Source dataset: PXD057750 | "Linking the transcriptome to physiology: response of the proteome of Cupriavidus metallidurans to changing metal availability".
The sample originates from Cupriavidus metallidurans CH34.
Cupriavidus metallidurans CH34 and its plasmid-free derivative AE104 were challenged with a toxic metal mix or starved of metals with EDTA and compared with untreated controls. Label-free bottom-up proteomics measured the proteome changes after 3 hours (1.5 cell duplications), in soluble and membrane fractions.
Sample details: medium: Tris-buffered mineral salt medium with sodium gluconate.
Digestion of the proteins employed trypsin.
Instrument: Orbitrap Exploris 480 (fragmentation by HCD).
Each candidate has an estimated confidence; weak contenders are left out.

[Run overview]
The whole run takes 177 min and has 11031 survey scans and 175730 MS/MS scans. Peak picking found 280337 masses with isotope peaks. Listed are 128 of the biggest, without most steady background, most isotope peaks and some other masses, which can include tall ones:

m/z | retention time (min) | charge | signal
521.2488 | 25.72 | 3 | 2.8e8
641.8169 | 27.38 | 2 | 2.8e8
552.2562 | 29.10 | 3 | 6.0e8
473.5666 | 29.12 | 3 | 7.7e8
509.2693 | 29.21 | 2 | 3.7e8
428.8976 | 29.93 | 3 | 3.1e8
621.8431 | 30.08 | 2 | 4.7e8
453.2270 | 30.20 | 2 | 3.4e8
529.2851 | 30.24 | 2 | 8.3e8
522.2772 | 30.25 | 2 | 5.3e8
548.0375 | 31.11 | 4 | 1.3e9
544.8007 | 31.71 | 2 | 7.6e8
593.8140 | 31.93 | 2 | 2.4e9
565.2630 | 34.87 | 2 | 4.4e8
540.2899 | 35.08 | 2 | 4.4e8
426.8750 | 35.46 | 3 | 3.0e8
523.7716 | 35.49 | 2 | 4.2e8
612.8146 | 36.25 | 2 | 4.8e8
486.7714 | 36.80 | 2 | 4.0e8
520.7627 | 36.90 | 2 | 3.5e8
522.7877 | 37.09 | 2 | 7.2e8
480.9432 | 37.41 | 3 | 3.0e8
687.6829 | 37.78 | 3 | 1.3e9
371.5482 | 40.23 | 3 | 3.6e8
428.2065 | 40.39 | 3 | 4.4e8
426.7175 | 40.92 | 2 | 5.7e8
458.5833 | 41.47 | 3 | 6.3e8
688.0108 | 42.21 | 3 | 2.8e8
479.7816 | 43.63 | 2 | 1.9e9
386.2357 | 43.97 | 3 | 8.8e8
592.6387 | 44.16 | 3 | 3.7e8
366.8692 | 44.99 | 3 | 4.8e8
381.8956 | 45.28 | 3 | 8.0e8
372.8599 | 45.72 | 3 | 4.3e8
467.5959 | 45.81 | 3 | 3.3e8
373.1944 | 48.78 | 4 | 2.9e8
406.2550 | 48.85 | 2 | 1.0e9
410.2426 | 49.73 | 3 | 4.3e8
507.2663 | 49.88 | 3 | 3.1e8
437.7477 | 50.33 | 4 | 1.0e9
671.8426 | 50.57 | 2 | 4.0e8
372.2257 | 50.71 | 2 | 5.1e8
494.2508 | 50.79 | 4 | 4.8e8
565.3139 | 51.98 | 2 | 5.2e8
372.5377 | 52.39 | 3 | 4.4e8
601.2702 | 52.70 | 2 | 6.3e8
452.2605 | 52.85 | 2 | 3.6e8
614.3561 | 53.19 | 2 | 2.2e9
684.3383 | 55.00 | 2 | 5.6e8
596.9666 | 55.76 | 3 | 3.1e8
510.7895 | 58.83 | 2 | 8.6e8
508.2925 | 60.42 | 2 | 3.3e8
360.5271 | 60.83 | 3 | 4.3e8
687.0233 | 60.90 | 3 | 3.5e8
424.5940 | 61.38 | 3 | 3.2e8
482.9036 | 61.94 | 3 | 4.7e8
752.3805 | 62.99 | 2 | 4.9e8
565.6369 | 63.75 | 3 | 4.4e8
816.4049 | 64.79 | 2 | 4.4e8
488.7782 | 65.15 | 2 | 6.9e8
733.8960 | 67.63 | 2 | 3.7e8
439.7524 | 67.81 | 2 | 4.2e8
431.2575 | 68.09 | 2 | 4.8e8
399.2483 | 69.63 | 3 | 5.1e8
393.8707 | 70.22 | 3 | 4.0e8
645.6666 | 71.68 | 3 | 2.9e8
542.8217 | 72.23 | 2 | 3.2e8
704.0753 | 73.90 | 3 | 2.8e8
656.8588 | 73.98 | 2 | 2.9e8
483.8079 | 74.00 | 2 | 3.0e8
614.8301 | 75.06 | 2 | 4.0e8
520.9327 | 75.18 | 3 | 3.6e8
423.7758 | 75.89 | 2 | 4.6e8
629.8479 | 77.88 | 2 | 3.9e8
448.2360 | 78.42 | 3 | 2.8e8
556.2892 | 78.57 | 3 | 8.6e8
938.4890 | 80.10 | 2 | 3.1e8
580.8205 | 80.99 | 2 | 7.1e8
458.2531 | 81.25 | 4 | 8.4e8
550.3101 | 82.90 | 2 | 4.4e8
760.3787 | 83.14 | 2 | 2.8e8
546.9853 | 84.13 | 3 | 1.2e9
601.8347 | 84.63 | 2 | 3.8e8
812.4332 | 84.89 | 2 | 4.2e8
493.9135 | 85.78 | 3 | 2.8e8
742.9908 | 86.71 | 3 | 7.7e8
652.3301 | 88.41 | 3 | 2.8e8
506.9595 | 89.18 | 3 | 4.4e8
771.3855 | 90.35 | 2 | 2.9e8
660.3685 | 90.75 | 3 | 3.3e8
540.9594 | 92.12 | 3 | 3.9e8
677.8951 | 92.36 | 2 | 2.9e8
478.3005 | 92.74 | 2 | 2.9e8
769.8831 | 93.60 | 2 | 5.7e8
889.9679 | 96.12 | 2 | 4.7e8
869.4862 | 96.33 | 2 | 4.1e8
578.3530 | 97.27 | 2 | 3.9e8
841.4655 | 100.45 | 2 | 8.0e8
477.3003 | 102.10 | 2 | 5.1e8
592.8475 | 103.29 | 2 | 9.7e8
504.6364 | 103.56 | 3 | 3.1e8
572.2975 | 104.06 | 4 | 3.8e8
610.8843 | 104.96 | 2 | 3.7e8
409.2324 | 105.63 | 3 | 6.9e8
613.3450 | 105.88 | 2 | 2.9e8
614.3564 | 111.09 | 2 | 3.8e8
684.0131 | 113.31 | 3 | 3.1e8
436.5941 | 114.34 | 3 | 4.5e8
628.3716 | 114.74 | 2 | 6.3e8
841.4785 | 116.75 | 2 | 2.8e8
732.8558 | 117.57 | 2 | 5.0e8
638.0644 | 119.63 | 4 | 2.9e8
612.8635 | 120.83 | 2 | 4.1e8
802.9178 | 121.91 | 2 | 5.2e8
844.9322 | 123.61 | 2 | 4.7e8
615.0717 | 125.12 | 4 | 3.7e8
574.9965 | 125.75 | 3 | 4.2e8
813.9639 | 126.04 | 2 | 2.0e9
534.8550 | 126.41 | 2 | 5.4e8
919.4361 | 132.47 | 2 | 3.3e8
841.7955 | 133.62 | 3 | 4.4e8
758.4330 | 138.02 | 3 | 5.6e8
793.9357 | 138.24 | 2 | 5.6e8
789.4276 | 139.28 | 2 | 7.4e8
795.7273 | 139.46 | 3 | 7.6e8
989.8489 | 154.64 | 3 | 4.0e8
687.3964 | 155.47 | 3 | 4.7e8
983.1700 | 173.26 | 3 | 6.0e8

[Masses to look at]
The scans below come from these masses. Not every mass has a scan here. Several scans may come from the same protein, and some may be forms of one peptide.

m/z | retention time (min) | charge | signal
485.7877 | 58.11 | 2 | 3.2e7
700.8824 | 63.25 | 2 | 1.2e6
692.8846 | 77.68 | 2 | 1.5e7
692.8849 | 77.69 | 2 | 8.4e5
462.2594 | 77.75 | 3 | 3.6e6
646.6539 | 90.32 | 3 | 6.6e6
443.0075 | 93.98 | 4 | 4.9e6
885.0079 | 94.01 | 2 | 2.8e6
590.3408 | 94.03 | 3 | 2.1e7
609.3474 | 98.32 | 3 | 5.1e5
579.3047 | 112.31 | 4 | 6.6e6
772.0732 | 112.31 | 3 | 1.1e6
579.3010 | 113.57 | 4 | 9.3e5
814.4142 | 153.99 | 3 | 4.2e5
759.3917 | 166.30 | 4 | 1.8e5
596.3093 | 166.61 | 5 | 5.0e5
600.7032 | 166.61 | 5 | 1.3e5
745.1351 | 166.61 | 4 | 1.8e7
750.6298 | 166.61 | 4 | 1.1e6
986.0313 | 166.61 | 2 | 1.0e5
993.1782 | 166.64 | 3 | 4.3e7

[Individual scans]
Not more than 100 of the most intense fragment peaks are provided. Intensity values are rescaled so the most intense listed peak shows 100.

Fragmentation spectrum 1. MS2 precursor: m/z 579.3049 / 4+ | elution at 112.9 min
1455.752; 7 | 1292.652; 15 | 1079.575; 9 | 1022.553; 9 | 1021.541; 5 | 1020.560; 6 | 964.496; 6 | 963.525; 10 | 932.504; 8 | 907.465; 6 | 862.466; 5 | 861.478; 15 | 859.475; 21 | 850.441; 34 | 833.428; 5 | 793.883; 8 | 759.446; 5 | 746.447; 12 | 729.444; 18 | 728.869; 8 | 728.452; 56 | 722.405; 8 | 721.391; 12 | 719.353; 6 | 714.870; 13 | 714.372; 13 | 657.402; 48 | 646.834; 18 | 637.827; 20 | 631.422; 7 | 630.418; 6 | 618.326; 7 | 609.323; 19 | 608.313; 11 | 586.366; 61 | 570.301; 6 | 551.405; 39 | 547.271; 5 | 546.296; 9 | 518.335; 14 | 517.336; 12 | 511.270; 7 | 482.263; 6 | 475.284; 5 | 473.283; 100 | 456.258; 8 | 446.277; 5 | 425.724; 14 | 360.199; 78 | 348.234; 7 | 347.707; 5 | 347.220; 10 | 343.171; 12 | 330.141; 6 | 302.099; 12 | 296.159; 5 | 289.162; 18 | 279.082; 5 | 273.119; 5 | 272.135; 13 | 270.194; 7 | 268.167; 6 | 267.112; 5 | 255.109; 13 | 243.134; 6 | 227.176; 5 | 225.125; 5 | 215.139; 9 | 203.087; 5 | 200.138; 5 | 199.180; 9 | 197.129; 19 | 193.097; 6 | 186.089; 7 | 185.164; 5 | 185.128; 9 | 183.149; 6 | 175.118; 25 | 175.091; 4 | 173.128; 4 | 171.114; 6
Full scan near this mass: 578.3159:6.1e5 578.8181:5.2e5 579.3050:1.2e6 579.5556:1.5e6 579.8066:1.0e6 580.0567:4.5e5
Ions assigned: y1+ +R (175.118), y2+ +N (289.162), y3+ +A (360.199), y4+ +L (473.283), y5+ +L (586.366), y6+ +A (657.402), y7+ +A (728.452), y8+ +M (859.475), y9+ +Y (1022.553), y10+ +G (1079.575), b5+ (608.313), b6+ +L (721.391), b7+ +E (850.441), b7++ (425.724), b8+ +I (963.525), b8++ (482.263), b9+ +G (1020.560), b10++ +A (546.296), b12++ +GS (618.326), b13+ +G (1292.652), b13++ (646.834), b15++ +YM (793.883), y2-NH3+ (272.135), y3-NH3+ (343.171), y4-NH3+ (456.258), b7-NH3+ (833.428), b12-H2O++ (609.323), b13-H2O++ (637.827), b14-H2O++ (719.353), int IG (171.114), int MA-CO (175.091), int AL (185.128), int AN (186.089), int LL-CO (199.180), int MA (203.087), int LE-CO (215.139), int LE-H2O (225.125), int LL (227.176), int LE (243.134), int GAGS (273.119)
Peptide: KHENVLEIGAGSGYMAALLANR [99%]

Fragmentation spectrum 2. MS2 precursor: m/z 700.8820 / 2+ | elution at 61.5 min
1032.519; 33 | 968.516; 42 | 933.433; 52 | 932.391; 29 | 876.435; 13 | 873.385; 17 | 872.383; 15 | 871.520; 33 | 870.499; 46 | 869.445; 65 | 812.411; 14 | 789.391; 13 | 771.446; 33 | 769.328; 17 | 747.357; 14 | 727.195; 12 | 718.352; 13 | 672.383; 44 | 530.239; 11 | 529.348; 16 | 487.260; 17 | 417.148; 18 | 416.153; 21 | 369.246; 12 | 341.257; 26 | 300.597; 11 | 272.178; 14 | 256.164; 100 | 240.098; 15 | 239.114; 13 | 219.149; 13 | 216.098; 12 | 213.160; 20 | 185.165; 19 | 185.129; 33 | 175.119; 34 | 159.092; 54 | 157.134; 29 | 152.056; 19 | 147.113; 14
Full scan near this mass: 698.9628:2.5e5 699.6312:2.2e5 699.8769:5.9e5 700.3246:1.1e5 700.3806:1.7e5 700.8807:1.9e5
Ions assigned: y1+ +R (175.119), y6+ (718.352), y7+ +A (789.391), y8+ +S (876.435), y9+ +G (933.433), y10+ +V (1032.519), b2+ +IA (185.129), b3+ +A (256.164), b4+ +I (369.246), y9-CH4SO+ (869.445), y10-CH4SO+ (968.516), a2+ (157.134), a4+ (341.257), int GSA (216.098)
Peptide: IAAIVGSAPVM(ox)EAR [99%]

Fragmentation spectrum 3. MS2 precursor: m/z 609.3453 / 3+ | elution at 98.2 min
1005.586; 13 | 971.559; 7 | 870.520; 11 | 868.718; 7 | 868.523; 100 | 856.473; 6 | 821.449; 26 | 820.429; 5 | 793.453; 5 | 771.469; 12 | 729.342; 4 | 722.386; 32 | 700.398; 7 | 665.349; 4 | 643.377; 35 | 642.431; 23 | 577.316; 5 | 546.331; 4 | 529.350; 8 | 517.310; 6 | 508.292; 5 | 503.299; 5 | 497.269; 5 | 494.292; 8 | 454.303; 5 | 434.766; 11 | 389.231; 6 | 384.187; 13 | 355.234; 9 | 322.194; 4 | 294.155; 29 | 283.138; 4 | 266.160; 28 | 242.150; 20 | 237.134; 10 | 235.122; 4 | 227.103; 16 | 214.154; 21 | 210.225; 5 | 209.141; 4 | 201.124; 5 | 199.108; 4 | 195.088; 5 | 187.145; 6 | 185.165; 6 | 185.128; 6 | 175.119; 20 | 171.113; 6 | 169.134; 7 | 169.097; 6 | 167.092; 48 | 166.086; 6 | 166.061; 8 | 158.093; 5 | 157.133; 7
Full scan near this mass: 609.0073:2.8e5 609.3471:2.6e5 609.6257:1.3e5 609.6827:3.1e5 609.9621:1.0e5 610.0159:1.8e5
Ions assigned: y1+ +R (175.119), y5+ (529.350), y6+ +L (642.431), y7+ +E (771.469), y8+ +P (868.523), y8++ (434.766), y9+ +H (1005.586), y9++ (503.299), b1+ +(cam)-H (195.088), b2+ +V (294.155), b4+ +LT (508.292), b6+ +VD (722.386), b7+ +V (821.449), y1-NH3+ (158.093), y9-H2O++ (494.292), b3-H2O+ (389.231), a1+ (167.092), a2+ (266.160), a7+ (793.453), int AL-CO (157.133), int VA (171.113), int AL (185.128), int PE-CO (199.108), int TV (201.124), int VH-CO (209.141), int PE (227.103), int VH (237.134), int VALA (355.234)
Peptide: (cam)-HVLTVDVHPELVALAR [50%]; or H(cam)VLTVDVHPELVALAR [40%]
Same sequence; the site is what is uncertain.

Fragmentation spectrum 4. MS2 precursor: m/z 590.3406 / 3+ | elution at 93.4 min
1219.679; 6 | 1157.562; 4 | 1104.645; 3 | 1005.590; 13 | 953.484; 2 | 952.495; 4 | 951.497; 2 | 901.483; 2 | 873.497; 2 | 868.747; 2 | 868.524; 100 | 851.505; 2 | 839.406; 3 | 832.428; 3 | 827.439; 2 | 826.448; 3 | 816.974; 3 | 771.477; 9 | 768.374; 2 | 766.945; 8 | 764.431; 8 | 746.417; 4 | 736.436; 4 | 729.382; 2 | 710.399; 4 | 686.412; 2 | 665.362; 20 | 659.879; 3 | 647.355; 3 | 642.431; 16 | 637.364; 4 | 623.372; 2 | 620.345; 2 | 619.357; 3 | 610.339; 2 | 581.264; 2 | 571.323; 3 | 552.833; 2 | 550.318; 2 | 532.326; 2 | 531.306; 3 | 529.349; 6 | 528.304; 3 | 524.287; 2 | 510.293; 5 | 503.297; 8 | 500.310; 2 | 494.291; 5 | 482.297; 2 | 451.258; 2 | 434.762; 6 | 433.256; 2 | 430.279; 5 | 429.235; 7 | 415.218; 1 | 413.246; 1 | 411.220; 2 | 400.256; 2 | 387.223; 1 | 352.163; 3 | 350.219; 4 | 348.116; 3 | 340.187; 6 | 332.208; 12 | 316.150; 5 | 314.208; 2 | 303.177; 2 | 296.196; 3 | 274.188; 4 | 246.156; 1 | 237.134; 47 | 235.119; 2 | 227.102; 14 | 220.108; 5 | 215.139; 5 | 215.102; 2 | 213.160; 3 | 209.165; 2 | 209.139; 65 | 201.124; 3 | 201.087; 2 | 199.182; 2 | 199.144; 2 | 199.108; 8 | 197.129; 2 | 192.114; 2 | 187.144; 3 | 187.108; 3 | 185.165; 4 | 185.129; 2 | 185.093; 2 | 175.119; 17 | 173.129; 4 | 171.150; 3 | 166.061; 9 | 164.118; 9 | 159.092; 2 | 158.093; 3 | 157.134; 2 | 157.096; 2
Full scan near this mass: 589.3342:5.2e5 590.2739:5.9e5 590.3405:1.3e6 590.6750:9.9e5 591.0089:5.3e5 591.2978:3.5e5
Ions assigned: y1+ +R (175.119), y2+ +A (246.156), y4+ +AL (430.279), y5+ +V (529.349), y6+ +L (642.431), y7+ +E (771.477), y8+ +P (868.524), y8++ (434.762), y9+ +H (1005.590), y9++ (503.297), y10+ +V (1104.645), y10++ (552.833), y11+ +D (1219.679), y11++ (610.339), y12++ +V (659.879), y13++ +T (710.399), y14++ +L (766.945), b2+ +HV (237.134), b3+ +L (350.219), b4+ +T (451.258), b6+ +VD (665.362), b7+ +V (764.431), b8+ +H (901.483), y1-NH3+ (158.093), y4-NH3+ (413.246), y8-NH3+ (851.505), y9-H2O++ (494.291), b3-H2O+ (332.208), b4-H2O+ (433.256), b5-H2O+ (532.326), b6-H2O+ (647.355), b7-H2O+ (746.417), a2+ (209.139), a6+ (637.364), a7+ (736.436), a8+ (873.497), int AL-CO (157.134), int TV-CO (173.129), int AL (185.129), int VL-CO (185.165), int VD-CO (187.108), int LT-CO (187.144), int LT-H2O (197.129), int PE-CO (199.108), int TV (201.124), int VL (213.160), int VD (215.102), int LT (215.139), int PE (227.102), int HP (235.119), int VLT-H2O (296.196), int VLT (314.208), int TVD (316.150), int PEL (340.187), int DVH (352.163), int TVDV (415.218), int LTVD (429.235), int PELVA (510.293), int PELVAL (623.372)
Peptide: HVLTVDVHPELVALAR [99%]

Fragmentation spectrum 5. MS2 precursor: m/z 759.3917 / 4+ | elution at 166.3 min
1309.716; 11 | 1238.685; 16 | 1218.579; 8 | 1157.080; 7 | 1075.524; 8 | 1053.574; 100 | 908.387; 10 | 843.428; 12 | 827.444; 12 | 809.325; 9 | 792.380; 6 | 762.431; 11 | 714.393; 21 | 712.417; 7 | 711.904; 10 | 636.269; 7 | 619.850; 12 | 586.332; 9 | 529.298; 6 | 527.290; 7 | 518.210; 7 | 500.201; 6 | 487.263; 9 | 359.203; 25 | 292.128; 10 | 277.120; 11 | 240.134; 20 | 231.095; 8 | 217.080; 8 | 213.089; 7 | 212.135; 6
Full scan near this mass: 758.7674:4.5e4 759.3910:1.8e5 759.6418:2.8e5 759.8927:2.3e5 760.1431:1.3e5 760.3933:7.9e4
Ions assigned: y3+ +PSR (359.203), y4+ +Q (487.263), y5+ +V (586.332), y7+ +GA (714.393), y8+ +E (843.428), y10+ +PL (1053.574), y10++ (527.290), y11+ +K(cam) (1238.685), y11++ (619.850), y12+ +A (1309.716), y13++ +L (711.904), y14++ +T (762.431), b5+ (518.210), b7+ +YQ (809.325), b8+ +V (908.387), b5-H2O+ (500.201), int ET-H2O (213.089), int SE (217.080), int ET (231.095), int FE (277.120), int YQ (292.128)
Peptide: ASETEYQVVDLFETLAK(cam)PLEGAVQPSR [90%]

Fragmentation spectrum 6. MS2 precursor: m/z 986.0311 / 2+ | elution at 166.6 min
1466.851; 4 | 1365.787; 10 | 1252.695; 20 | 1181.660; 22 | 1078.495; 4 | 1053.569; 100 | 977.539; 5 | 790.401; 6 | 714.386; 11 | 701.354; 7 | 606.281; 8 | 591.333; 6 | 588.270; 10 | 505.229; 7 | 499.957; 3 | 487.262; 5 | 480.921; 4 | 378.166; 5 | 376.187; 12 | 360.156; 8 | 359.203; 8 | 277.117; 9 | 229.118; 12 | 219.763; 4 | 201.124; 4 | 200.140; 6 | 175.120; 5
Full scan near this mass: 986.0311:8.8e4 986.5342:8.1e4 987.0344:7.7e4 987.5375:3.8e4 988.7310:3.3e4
Relative to scan 5, this peptide measures about 1063.49 Da lighter. Shared peaks include that scan's y3+, y4+, y7+ and y10+.
Ions assigned: y1+ +R (175.120), y3+ +PS (359.203), y4+ +Q (487.262), y7+ +GAV (714.386), y10+ +PLE (1053.569), y11+ +K (1181.660), y11++ (591.333), y12+ +A (1252.695), y13+ +L (1365.787), y14+ +T (1466.851), b2+ +DL (229.118), b3+ +F (376.187), b4+ +E (505.229), b5+ +T (606.281), b7+ +LA (790.401), b5-H2O+ (588.270), b6-H2O+ (701.354), a2+ (201.124), int AK (200.140), int FE (277.117), int FET-H2O (360.156), int FET (378.166)
Peptide: DLFETLAKPLEGAVQPSR [99%]

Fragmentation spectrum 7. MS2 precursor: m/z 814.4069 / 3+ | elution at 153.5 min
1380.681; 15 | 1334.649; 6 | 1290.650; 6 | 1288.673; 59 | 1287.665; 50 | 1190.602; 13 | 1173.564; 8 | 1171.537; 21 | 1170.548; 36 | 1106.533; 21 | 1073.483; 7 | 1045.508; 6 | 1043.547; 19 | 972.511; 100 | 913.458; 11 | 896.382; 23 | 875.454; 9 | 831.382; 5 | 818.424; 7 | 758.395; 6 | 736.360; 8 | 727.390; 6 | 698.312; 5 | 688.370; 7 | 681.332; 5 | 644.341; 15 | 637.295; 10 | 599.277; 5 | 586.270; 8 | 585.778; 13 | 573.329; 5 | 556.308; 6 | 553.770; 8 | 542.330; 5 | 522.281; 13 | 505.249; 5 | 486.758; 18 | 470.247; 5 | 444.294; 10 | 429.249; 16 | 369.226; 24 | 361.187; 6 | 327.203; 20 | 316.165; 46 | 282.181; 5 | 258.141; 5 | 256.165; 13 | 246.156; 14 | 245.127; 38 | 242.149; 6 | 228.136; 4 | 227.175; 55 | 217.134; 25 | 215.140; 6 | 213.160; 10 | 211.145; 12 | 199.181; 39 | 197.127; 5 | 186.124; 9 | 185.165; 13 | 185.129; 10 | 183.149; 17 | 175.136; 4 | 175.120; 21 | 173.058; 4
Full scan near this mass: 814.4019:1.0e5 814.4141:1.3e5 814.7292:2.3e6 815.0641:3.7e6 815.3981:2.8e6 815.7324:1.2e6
Ions assigned: y1+ +R (175.120), y3+ +PP (369.226), y6+ +NML (727.390), y8+ +GE (913.458), y9+ +C(cam) (1073.483), y10+ +P (1170.548), y10++ (585.778), y12+ +PL (1380.681), b3+ +AAL (256.165), b4+ +A (327.203), b6+ +FV (573.329), b7+ +D (688.370)
Peptide: AALAFVDMEIPLPC(cam)GENMLPPR [99%]

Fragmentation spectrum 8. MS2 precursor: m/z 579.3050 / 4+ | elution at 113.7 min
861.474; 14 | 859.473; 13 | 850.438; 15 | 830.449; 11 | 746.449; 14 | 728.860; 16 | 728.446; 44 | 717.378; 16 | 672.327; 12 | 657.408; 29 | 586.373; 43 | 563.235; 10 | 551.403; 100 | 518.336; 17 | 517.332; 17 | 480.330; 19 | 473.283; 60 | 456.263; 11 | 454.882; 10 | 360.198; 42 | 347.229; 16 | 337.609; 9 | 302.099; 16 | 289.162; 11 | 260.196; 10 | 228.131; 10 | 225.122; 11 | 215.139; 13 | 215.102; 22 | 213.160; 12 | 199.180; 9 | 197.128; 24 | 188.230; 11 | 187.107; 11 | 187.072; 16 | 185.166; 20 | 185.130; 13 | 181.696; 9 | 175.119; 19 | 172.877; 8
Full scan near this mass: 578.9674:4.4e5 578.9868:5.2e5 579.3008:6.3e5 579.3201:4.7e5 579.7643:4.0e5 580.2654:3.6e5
The same precursor as scan 1. Shared peaks include that scan's y1+, y2+, y3+, y4+, y5+, y6+, y7+ and y8+.
Ions assigned: y1+ +R (175.119), y2+ +N (289.162), y3+ +A (360.198), y4+ +L (473.283), y5+ +L (586.373), y6+ +A (657.408), y7+ +A (728.446), y8+ +M (859.473), b7+ (850.438), y4-NH3+ (456.263)
Peptide: KHENVLEIGAGSGYMAALLANR [90%]

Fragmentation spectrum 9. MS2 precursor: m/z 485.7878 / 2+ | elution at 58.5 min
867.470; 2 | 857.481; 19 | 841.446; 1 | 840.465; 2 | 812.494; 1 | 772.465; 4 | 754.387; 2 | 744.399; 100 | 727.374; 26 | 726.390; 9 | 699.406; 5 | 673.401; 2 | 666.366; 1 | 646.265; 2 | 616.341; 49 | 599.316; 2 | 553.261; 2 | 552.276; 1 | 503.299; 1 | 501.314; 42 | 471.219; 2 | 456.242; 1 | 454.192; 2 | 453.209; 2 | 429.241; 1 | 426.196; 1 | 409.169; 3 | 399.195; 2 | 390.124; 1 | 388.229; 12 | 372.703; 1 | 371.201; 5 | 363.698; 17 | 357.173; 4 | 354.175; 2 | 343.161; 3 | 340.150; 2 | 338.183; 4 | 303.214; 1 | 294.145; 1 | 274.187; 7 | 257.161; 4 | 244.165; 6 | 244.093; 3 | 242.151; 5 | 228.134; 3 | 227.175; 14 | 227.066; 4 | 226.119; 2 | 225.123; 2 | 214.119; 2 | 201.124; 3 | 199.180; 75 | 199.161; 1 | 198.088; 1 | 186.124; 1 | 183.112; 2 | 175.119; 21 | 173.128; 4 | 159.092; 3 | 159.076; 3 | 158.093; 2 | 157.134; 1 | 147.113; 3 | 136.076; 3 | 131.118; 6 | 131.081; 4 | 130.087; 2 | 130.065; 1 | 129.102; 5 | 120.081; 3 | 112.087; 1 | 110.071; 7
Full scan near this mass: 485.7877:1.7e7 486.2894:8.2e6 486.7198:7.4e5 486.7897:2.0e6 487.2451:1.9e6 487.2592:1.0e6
Ions assigned: y1+ +R (175.119), y2+ +V (274.187), y3+ +N (388.229), y4+ +L (501.314), y5+ +D (616.341), y6+ +Q (744.399), y6++ (372.703), y7+ +L (857.481), y7++ (429.241), b2+ +LL (227.175), y1-NH3+ (158.093), y2-NH3+ (257.161), y3-NH3+ (371.201), y5-NH3+ (599.316), y6-H2O+ (726.390), y6-NH3+ (727.374), y6-H2O++ (363.698), a2+ (199.180), int NV-CO (186.124), int NV (214.119), int LN (228.134), int LQ (242.151), int QD (244.093), int DLN (343.161), int QDLN (471.219), imm. R-NH3 (112.087)
Peptide: LLQDLNVR [99%]

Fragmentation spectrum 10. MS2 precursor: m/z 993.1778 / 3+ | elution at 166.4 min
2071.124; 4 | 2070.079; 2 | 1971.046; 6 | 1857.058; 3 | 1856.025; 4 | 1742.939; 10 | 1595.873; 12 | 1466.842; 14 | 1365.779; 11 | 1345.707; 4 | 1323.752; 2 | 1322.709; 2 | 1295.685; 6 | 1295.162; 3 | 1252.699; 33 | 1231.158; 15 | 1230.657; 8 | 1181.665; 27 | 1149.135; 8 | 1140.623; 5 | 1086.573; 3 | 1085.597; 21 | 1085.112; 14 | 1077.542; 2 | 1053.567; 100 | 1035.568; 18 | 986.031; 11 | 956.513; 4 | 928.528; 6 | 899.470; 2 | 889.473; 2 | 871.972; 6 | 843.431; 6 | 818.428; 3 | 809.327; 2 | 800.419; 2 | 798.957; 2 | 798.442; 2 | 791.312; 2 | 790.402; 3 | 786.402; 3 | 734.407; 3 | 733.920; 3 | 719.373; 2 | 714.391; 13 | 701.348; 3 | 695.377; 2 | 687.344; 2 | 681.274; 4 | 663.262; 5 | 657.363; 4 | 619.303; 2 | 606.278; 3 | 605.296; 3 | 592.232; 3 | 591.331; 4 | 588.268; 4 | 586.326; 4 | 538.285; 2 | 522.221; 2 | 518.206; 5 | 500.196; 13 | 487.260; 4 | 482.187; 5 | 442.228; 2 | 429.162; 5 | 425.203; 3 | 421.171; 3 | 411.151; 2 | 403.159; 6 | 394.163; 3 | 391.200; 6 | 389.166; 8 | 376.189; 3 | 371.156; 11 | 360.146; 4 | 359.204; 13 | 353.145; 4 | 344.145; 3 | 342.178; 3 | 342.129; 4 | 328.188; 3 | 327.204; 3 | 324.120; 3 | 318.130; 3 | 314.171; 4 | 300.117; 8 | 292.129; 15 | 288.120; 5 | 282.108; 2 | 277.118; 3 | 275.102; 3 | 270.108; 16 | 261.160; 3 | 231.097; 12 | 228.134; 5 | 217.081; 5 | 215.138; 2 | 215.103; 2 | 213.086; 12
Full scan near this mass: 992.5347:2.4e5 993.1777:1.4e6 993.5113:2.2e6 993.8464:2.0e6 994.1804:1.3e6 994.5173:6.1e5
Relative to scan 5, this peptide measures about 57.03 Da lighter. Shared peaks include scan 5's b5+, b7+, y3+, y4+, y5+, y7+, y8+ and y10+. Moved by the same mass, divided by the ion's charge: scan 5's y11+ to 1181.665, y11++ to 591.331, y12+ to 1252.699, y14++ to 733.920.
Ions assigned: y3+ +PSR (359.204), y4+ +Q (487.260), y5+ +V (586.326), y6+ +A (657.363), y7+ +G (714.391), y8+ +E (843.431), y9+ +L (956.513), y10+ +P (1053.567), y11+ +K (1181.665), y11++ (591.331), y12+ +A (1252.699), y13+ +L (1365.779), y14+ +T (1466.842), y14++ (733.920), y15+ +E (1595.873), y15++ (798.442), y16+ +F (1742.939), y16++ (871.972), y17+ +L (1856.025), y17++ (928.528), y18+ +D (1971.046), y18++ (986.031), y19++ +V (1035.568), y20++ +V (1085.112), y21++ +Q (1149.135), y22++ +Y (1230.657), y23++ +E (1295.162), y24++ +T (1345.707), b3+ +ASE (288.120), b4+ +T (389.166), b5+ +E (518.206), b6+ +Y (681.274), b7+ +Q (809.327), y3-NH3+ (342.178), y21-NH3++ (1140.623), b3-H2O+ (270.108), b4-H2O+ (371.156), b5-H2O+ (500.196), b6-H2O+ (663.262), b7-H2O+ (791.312), int ET-H2O (213.086), int VD (215.103), int TL (215.138), int SE (217.081), int QV (228.134), int ET (231.097), int LF (261.160), int FE (277.118), int YQ (292.129), int SET-H2O (300.117), int VVD (314.171), int SET (318.130), int QVV (327.204), int VDL (328.188), int DLF (376.189), int YQV (391.200), int TEY (394.163), int EYQ-H2O (403.159), int EYQ (421.171), int QVVD (442.228), int TEYQ (522.221), y22++ iso1 (1231.158)
Peptide: ASETEYQVVDLFETLAKPLEGAVQPSR [99%]

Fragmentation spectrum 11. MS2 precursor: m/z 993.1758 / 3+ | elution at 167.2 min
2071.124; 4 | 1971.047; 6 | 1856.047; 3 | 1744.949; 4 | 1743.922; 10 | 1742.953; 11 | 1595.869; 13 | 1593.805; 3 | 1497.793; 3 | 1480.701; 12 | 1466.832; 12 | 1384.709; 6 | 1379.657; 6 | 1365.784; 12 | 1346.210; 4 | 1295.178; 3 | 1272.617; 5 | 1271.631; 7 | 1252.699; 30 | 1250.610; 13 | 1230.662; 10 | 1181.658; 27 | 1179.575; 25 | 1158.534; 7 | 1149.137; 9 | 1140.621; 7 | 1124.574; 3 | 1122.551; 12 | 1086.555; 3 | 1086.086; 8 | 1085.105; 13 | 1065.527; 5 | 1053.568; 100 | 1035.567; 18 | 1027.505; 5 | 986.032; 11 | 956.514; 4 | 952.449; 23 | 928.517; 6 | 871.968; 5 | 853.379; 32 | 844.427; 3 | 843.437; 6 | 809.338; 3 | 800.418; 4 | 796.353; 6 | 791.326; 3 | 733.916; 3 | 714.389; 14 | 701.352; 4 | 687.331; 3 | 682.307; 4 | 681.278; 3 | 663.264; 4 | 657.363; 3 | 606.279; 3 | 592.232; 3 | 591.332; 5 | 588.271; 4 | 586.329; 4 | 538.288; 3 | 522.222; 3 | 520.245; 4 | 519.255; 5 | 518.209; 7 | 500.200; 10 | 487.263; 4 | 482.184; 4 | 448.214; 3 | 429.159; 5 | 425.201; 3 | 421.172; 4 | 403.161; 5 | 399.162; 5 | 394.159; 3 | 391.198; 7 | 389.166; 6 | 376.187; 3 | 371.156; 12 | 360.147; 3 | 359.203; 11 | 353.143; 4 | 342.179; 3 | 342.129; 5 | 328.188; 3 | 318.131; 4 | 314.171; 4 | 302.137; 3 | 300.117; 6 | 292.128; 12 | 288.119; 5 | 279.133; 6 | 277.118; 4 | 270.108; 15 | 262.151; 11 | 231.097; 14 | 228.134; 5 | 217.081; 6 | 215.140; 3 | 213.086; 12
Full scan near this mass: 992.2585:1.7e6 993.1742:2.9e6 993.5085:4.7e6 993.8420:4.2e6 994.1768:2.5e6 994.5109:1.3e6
Same precursor as scan 10. Recurring here: that scan's y17++, y18+, y18++, y19++, y20++, y21++, y22++ and y23++.
Ions assigned: y2+ +SR (262.151), y3+ +P (359.203), y4+ +Q (487.263), y5+ +V (586.329), y6+ +A (657.363), y7+ +G (714.389), y8+ +E (843.437), y9+ +L (956.514), y10+ +P (1053.568), y11+ +K (1181.658), y11++ (591.332), y12+ +A (1252.699), y13+ +L (1365.784), y14+ +T (1466.832), y14++ (733.916), y15+ +E (1595.869), y16+ +F (1742.953), y16++ (871.968), y17+ +L (1856.047), y17++ (928.517), y18+ +D (1971.047), y18++ (986.032), y19++ +V (1035.567), y20++ +V (1085.105), y21++ +Q (1149.137), y22++ +Y (1230.662), y23++ +E (1295.178), b3+ +ASE (288.119), b4+ +T (389.166), b5+ +E (518.209), b6+ +Y (681.278), b7+ +Q (809.338), y3-NH3+ (342.179), y21-NH3++ (1140.621), b3-H2O+ (270.108), b4-H2O+ (371.156), b5-H2O+ (500.200), b6-H2O+ (663.264), b7-H2O+ (791.326), int ET-H2O (213.086), int TL (215.140), int SE (217.081), int QV (228.134), int ET (231.097), int FE (277.118), int YQ (292.128), int SET-H2O (300.117), int VVD (314.171), int SET (318.131), int VDL (328.188), int DLF (376.187), int YQV (391.198), int TEY (394.159), int EYQ-H2O (403.161), int EYQ (421.172), int TEYQ (522.222)
Peptide: ASETEYQVVDLFETLAKPLEGAVQPSR [99%]

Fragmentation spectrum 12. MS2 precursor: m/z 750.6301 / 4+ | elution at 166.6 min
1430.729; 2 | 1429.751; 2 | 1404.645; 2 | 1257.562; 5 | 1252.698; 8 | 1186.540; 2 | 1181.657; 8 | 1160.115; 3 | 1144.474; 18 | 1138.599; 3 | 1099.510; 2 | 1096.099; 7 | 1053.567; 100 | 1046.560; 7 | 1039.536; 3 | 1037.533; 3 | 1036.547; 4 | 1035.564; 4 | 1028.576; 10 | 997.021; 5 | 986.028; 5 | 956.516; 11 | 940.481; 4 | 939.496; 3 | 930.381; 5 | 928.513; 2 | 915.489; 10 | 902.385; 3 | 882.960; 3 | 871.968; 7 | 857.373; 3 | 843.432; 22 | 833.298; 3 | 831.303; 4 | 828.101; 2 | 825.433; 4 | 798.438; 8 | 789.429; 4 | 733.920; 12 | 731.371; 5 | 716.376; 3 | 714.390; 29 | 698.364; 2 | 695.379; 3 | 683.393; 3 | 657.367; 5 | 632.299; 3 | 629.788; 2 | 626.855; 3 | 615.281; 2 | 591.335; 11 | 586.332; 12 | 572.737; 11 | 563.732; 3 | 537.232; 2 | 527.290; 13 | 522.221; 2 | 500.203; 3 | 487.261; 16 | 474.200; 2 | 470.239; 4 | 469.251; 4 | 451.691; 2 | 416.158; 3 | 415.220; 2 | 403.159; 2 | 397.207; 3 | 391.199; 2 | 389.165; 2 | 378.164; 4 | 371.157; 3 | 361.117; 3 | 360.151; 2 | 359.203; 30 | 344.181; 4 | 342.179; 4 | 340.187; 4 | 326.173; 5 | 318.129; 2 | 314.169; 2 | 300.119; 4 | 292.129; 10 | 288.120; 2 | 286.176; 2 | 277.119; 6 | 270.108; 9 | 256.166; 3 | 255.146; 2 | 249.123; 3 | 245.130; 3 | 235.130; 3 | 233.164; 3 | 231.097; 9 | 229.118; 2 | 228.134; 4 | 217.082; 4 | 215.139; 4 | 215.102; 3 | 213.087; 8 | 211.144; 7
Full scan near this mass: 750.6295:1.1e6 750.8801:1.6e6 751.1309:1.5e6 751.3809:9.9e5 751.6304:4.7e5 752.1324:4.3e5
Compared with scan 10, this peptide measures about 21.98 Da heavier. Shared peaks include scan 10's y10+, y11+, y11++, y12+, y14++, y15++, y16++ and y17++. Shifted by that mass, divided by the ion's charge: that scan's y18++ to 997.021, y19++ to 1046.560, y20++ to 1096.099, y21++ to 1160.115.
Ions assigned: y3+ +PSR (359.203), y4+ +Q (487.261), y5+ +V (586.332), y6+ +A (657.367), y7+ +G (714.390), y8+ +E (843.432), y9+ +L (956.516), y10+ +P (1053.567), y10++ (527.290), y11+ +K (1181.657), y11++ (591.335), y12+ +A (1252.698), y12++ (626.855), y13++ +L (683.393), y14++ +T (733.920), y15++ +E (798.438), y16++ +F (871.968), y17++ +L (928.513), y18++ +D(na) (997.021), y19++ +V (1046.560), y20++ +V (1096.099), y21++ +Q (1160.115), y22+++ +Y (828.101), b3+ +ASE (288.120), b4+ +T (389.165), b10+ (1144.474), b11+ +L (1257.562), b12+ +F (1404.645), y3-NH3+ (342.179), y4-H2O+ (469.251), y4-NH3+ (470.239), y4-H2O++ (235.130), y9-NH3+ (939.496), y10-H2O+ (1035.564), y10-NH3+ (1036.547), y15-H2O++ (789.429), b3-H2O+ (270.108), b4-H2O+ (371.157), b5-H2O+ (500.203), int PL (211.144), int ET-H2O (213.087), int TL (215.139), int SE (217.082), int QV (228.134), int ET (231.097), int FE-CO (249.123), int FE (277.119), int TLA (286.176), int YQ (292.129), int SET-H2O (300.119), int SET (318.129), int ETL-H2O (326.173), int PLE (340.187), int ETL (344.181), int FET (378.164), int YQV (391.199), int PLEG (397.207), int ETLA (415.220), int TEYQ (522.221)
Peptide: ASETEYQVVDLFETLAKPLEGAVQPSR, carrying a sodium ion in place of a proton (+21.982 Da) at an undetermined site [90%]

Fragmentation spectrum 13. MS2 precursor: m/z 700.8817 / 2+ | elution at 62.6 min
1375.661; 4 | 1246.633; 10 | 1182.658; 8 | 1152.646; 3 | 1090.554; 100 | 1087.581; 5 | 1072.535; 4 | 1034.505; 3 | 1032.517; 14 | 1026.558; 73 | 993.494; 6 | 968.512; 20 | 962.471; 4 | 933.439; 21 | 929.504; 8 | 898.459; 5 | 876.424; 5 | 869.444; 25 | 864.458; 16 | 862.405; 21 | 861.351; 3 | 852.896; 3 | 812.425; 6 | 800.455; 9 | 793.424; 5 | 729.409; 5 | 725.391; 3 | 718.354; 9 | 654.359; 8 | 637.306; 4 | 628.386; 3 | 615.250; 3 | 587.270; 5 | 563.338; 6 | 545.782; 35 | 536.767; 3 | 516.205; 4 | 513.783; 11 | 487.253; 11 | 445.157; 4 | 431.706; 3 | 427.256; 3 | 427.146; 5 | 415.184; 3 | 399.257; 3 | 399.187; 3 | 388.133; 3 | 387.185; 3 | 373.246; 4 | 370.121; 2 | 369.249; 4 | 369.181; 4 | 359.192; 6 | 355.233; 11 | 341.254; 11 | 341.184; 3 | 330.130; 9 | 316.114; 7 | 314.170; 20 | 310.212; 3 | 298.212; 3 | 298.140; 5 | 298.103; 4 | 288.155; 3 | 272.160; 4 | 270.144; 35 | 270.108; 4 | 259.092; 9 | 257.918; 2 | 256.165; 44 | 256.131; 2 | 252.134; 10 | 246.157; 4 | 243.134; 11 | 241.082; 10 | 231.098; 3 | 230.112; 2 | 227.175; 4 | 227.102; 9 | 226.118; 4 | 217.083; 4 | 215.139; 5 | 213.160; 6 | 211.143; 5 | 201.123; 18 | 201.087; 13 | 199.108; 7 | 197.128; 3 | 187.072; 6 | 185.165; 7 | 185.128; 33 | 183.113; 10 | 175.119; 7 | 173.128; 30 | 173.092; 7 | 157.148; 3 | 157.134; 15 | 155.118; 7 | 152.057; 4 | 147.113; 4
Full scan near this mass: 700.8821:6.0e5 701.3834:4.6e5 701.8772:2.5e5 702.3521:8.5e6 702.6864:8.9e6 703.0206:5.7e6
The same precursor as scan 2. The peaks in common include that scan's b2+, b3+, b4+, y1+, y6+, y8+, y9+ and y10+.
Ions assigned: y1+ +R (175.119), y2+ +A (246.157), y6+ (718.354), y8+ +SA (876.424), y9+ +G (933.439), y10+ +V (1032.517), b2+ +IA (185.128), b3+ +A (256.165), b4+ +I (369.249), b11+ (1026.558), y6-CH4SO+ (654.359), y7-CH4SO+ (725.391), y8-CH4SO+ (812.425), y9-CH4SO+ (869.444), y10-CH4SO+ (968.512), a2+ (157.134), a4+ (341.254), int SAP (256.131), int AAIV (355.233)
Peptide: IAAIVGSAPVM(ox)EAR [99%]

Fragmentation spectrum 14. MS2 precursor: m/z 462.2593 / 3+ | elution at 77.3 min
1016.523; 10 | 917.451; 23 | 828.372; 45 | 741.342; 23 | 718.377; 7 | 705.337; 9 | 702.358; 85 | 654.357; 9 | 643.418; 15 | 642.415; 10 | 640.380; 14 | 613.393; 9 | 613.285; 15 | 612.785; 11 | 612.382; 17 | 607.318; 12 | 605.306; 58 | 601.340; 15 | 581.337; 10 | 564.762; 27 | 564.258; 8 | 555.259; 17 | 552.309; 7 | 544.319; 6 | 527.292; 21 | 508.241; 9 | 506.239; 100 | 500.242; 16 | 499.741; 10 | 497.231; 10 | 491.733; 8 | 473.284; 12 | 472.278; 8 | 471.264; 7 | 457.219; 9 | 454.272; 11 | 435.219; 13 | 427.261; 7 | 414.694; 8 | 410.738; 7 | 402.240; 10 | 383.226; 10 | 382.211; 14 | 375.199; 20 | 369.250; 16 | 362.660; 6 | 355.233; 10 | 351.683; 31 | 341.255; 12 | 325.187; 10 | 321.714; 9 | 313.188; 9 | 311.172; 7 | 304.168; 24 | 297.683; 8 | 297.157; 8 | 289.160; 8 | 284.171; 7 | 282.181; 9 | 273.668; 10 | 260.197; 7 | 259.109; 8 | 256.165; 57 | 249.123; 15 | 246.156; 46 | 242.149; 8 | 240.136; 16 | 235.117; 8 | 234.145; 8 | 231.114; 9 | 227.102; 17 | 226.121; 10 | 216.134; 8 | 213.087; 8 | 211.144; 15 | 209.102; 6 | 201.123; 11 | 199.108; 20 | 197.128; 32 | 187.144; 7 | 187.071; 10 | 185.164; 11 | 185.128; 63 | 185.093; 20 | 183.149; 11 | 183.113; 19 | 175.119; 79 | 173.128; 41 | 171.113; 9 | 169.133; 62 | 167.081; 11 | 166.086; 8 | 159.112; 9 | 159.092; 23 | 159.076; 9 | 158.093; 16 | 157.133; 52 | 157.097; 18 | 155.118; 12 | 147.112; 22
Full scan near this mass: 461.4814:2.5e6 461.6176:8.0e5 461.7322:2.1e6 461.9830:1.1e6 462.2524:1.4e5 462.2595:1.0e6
Relative to scan 13, this peptide measures about 15.99 Da lighter. Shared peaks include that scan's b2+, b3+, b4+, y1+ and y2+. Moved by the same mass: scan 13's y6+ to 702.358, y9+ to 917.451, y10+ to 1016.523.
Ions assigned: y1+ +R (175.119), y2+ +A (246.156), y3+ +E (375.199), y4+ +M (506.239), y5+ +V (605.306), y6+ +P (702.358), y6++ (351.683), y9+ +GSA (917.451), y10+ +V (1016.523), b2+ +IA (185.128), b3+ +A (256.165), b4+ +I (369.250), y1-NH3+ (158.093), a2+ (157.133), a4+ (341.255), int AAIV (355.233)
Peptide: IAAIVGSAPVMEAR [99%]

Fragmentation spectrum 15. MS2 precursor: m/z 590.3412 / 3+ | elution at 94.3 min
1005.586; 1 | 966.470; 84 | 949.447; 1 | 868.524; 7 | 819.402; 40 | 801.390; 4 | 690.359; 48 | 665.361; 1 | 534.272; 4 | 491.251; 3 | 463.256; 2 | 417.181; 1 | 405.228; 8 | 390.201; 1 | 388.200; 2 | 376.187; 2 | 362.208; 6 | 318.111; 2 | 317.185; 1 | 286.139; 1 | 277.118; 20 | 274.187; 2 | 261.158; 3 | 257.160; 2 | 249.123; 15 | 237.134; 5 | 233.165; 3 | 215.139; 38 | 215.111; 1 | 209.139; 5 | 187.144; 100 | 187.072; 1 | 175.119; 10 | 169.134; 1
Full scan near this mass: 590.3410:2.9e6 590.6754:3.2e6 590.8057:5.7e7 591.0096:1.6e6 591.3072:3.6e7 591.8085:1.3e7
The same precursor as scan 4. Recurring here: scan 4's b2+, b6+, y1+, y8+ and y9+.
Ions assigned: y1+ +R (175.119), y8+ (868.524), y9+ +H (1005.586), b2+ +HV (237.134), b6+ (665.361), a2+ (209.139)
Peptide: HVLTVDVHPELVALAR [90%]
Another precursor seems to contribute: TLFEVGEMVR (2+, m/z 590.81): b2+ (215.139), y2+ (274.187), b3+ (362.208), y3+ (405.228), b4+ (491.251), y4+ (534.272), y6+ (690.359), y7+ (819.402), y8+ (966.470)

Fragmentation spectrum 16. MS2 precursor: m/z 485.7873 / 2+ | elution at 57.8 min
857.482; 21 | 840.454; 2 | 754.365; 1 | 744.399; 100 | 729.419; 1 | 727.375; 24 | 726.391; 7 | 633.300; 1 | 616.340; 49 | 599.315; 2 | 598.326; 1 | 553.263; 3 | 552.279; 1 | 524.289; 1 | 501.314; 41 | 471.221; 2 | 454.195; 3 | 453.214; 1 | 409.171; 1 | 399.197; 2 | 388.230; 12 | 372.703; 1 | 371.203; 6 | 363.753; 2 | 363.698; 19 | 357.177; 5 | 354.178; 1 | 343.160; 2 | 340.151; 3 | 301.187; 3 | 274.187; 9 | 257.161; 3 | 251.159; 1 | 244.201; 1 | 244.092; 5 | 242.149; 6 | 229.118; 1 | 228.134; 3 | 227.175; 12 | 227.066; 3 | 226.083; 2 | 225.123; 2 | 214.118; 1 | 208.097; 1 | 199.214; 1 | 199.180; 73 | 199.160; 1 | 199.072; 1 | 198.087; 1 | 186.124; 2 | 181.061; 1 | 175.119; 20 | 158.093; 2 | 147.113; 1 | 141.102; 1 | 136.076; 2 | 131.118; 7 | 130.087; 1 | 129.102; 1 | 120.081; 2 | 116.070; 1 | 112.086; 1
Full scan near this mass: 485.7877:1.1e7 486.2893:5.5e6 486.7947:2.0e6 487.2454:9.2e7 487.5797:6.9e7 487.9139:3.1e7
Same precursor as scan 9. The peaks in common include that scan's y1+, y2+, y3+, y4+, y5+, y6+, y6++ and y7+.
Ions assigned: y1+ +R (175.119), y2+ +V (274.187), y3+ +N (388.230), y4+ +L (501.314), y4++ (251.159), y5+ +D (616.340), y6+ +Q (744.399), y6++ (372.703), y7+ +L (857.482), b2+ +LL (227.175), y1-NH3+ (158.093), y2-NH3+ (257.161), y3-NH3+ (371.203), y5-H2O+ (598.326), y5-NH3+ (599.315), y6-H2O+ (726.391), y6-NH3+ (727.375), y6-H2O++ (363.698), y7-NH3+ (840.454), a2+ (199.180), int NV-CO (186.124), int NV (214.118), int LN (228.134), int DL (229.118), int LQ (242.149), int QD (244.092), int DLN (343.160), int LQD (357.177), int QDLN (471.221), imm. R-NH3 (112.086)
Peptide: LLQDLNVR [99%]

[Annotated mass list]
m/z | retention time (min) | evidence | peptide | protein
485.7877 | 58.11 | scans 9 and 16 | LLQDLNVR | pcm
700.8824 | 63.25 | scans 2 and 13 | IAAIVGSAPVM(ox)EAR | pcm
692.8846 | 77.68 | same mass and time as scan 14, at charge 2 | IAAIVGSAPVMEAR | pcm
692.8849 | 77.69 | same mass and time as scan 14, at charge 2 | IAAIVGSAPVMEAR | pcm
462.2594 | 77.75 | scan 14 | IAAIVGSAPVMEAR | pcm
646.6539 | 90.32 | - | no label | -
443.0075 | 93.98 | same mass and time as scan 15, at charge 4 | HVLTVDVHPELVALAR | pcm
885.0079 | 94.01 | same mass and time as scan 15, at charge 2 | HVLTVDVHPELVALAR | pcm
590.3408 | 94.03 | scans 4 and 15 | HVLTVDVHPELVALAR | pcm
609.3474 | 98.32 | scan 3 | (cam)-HVLTVDVHPELVALAR (site uncertain) | pcm
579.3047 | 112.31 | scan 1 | KHENVLEIGAGSGYMAALLANR | pcm
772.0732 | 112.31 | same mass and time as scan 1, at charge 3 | KHENVLEIGAGSGYMAALLANR | pcm
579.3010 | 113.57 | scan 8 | KHENVLEIGAGSGYMAALLANR | pcm
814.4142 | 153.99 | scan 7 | AALAFVDMEIPLPC(cam)GENMLPPR | pcm
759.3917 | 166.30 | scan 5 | ASETEYQVVDLFETLAK(cam)PLEGAVQPSR | pcm
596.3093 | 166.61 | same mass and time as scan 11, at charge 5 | ASETEYQVVDLFETLAKPLEGAVQPSR | pcm
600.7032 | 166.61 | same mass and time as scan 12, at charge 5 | ASETEYQVVDLFETLAKPLEGAVQPSR + a sodium ion in place of a proton (+21.982 Da) (site open) | pcm
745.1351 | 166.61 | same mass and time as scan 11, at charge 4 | ASETEYQVVDLFETLAKPLEGAVQPSR | pcm
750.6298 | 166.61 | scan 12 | ASETEYQVVDLFETLAKPLEGAVQPSR plus a sodium ion in place of a proton (+21.982 Da), site not determined | pcm
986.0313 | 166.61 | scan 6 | DLFETLAKPLEGAVQPSR | pcm
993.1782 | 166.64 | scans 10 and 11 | ASETEYQVVDLFETLAKPLEGAVQPSR | pcm

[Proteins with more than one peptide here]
- Scans 1, 2, 3, 4, 5, 6, 7, 8, 9, 10, 11, 12, 13, 14, 15 and 16: 7 peptides of Protein-L-isoaspartate O-methyltransferase (pcm, Q1LJU4). These scans cover residues 43-64, 69-98, 101-116, 170-183 and 188-214 of its 217 residues.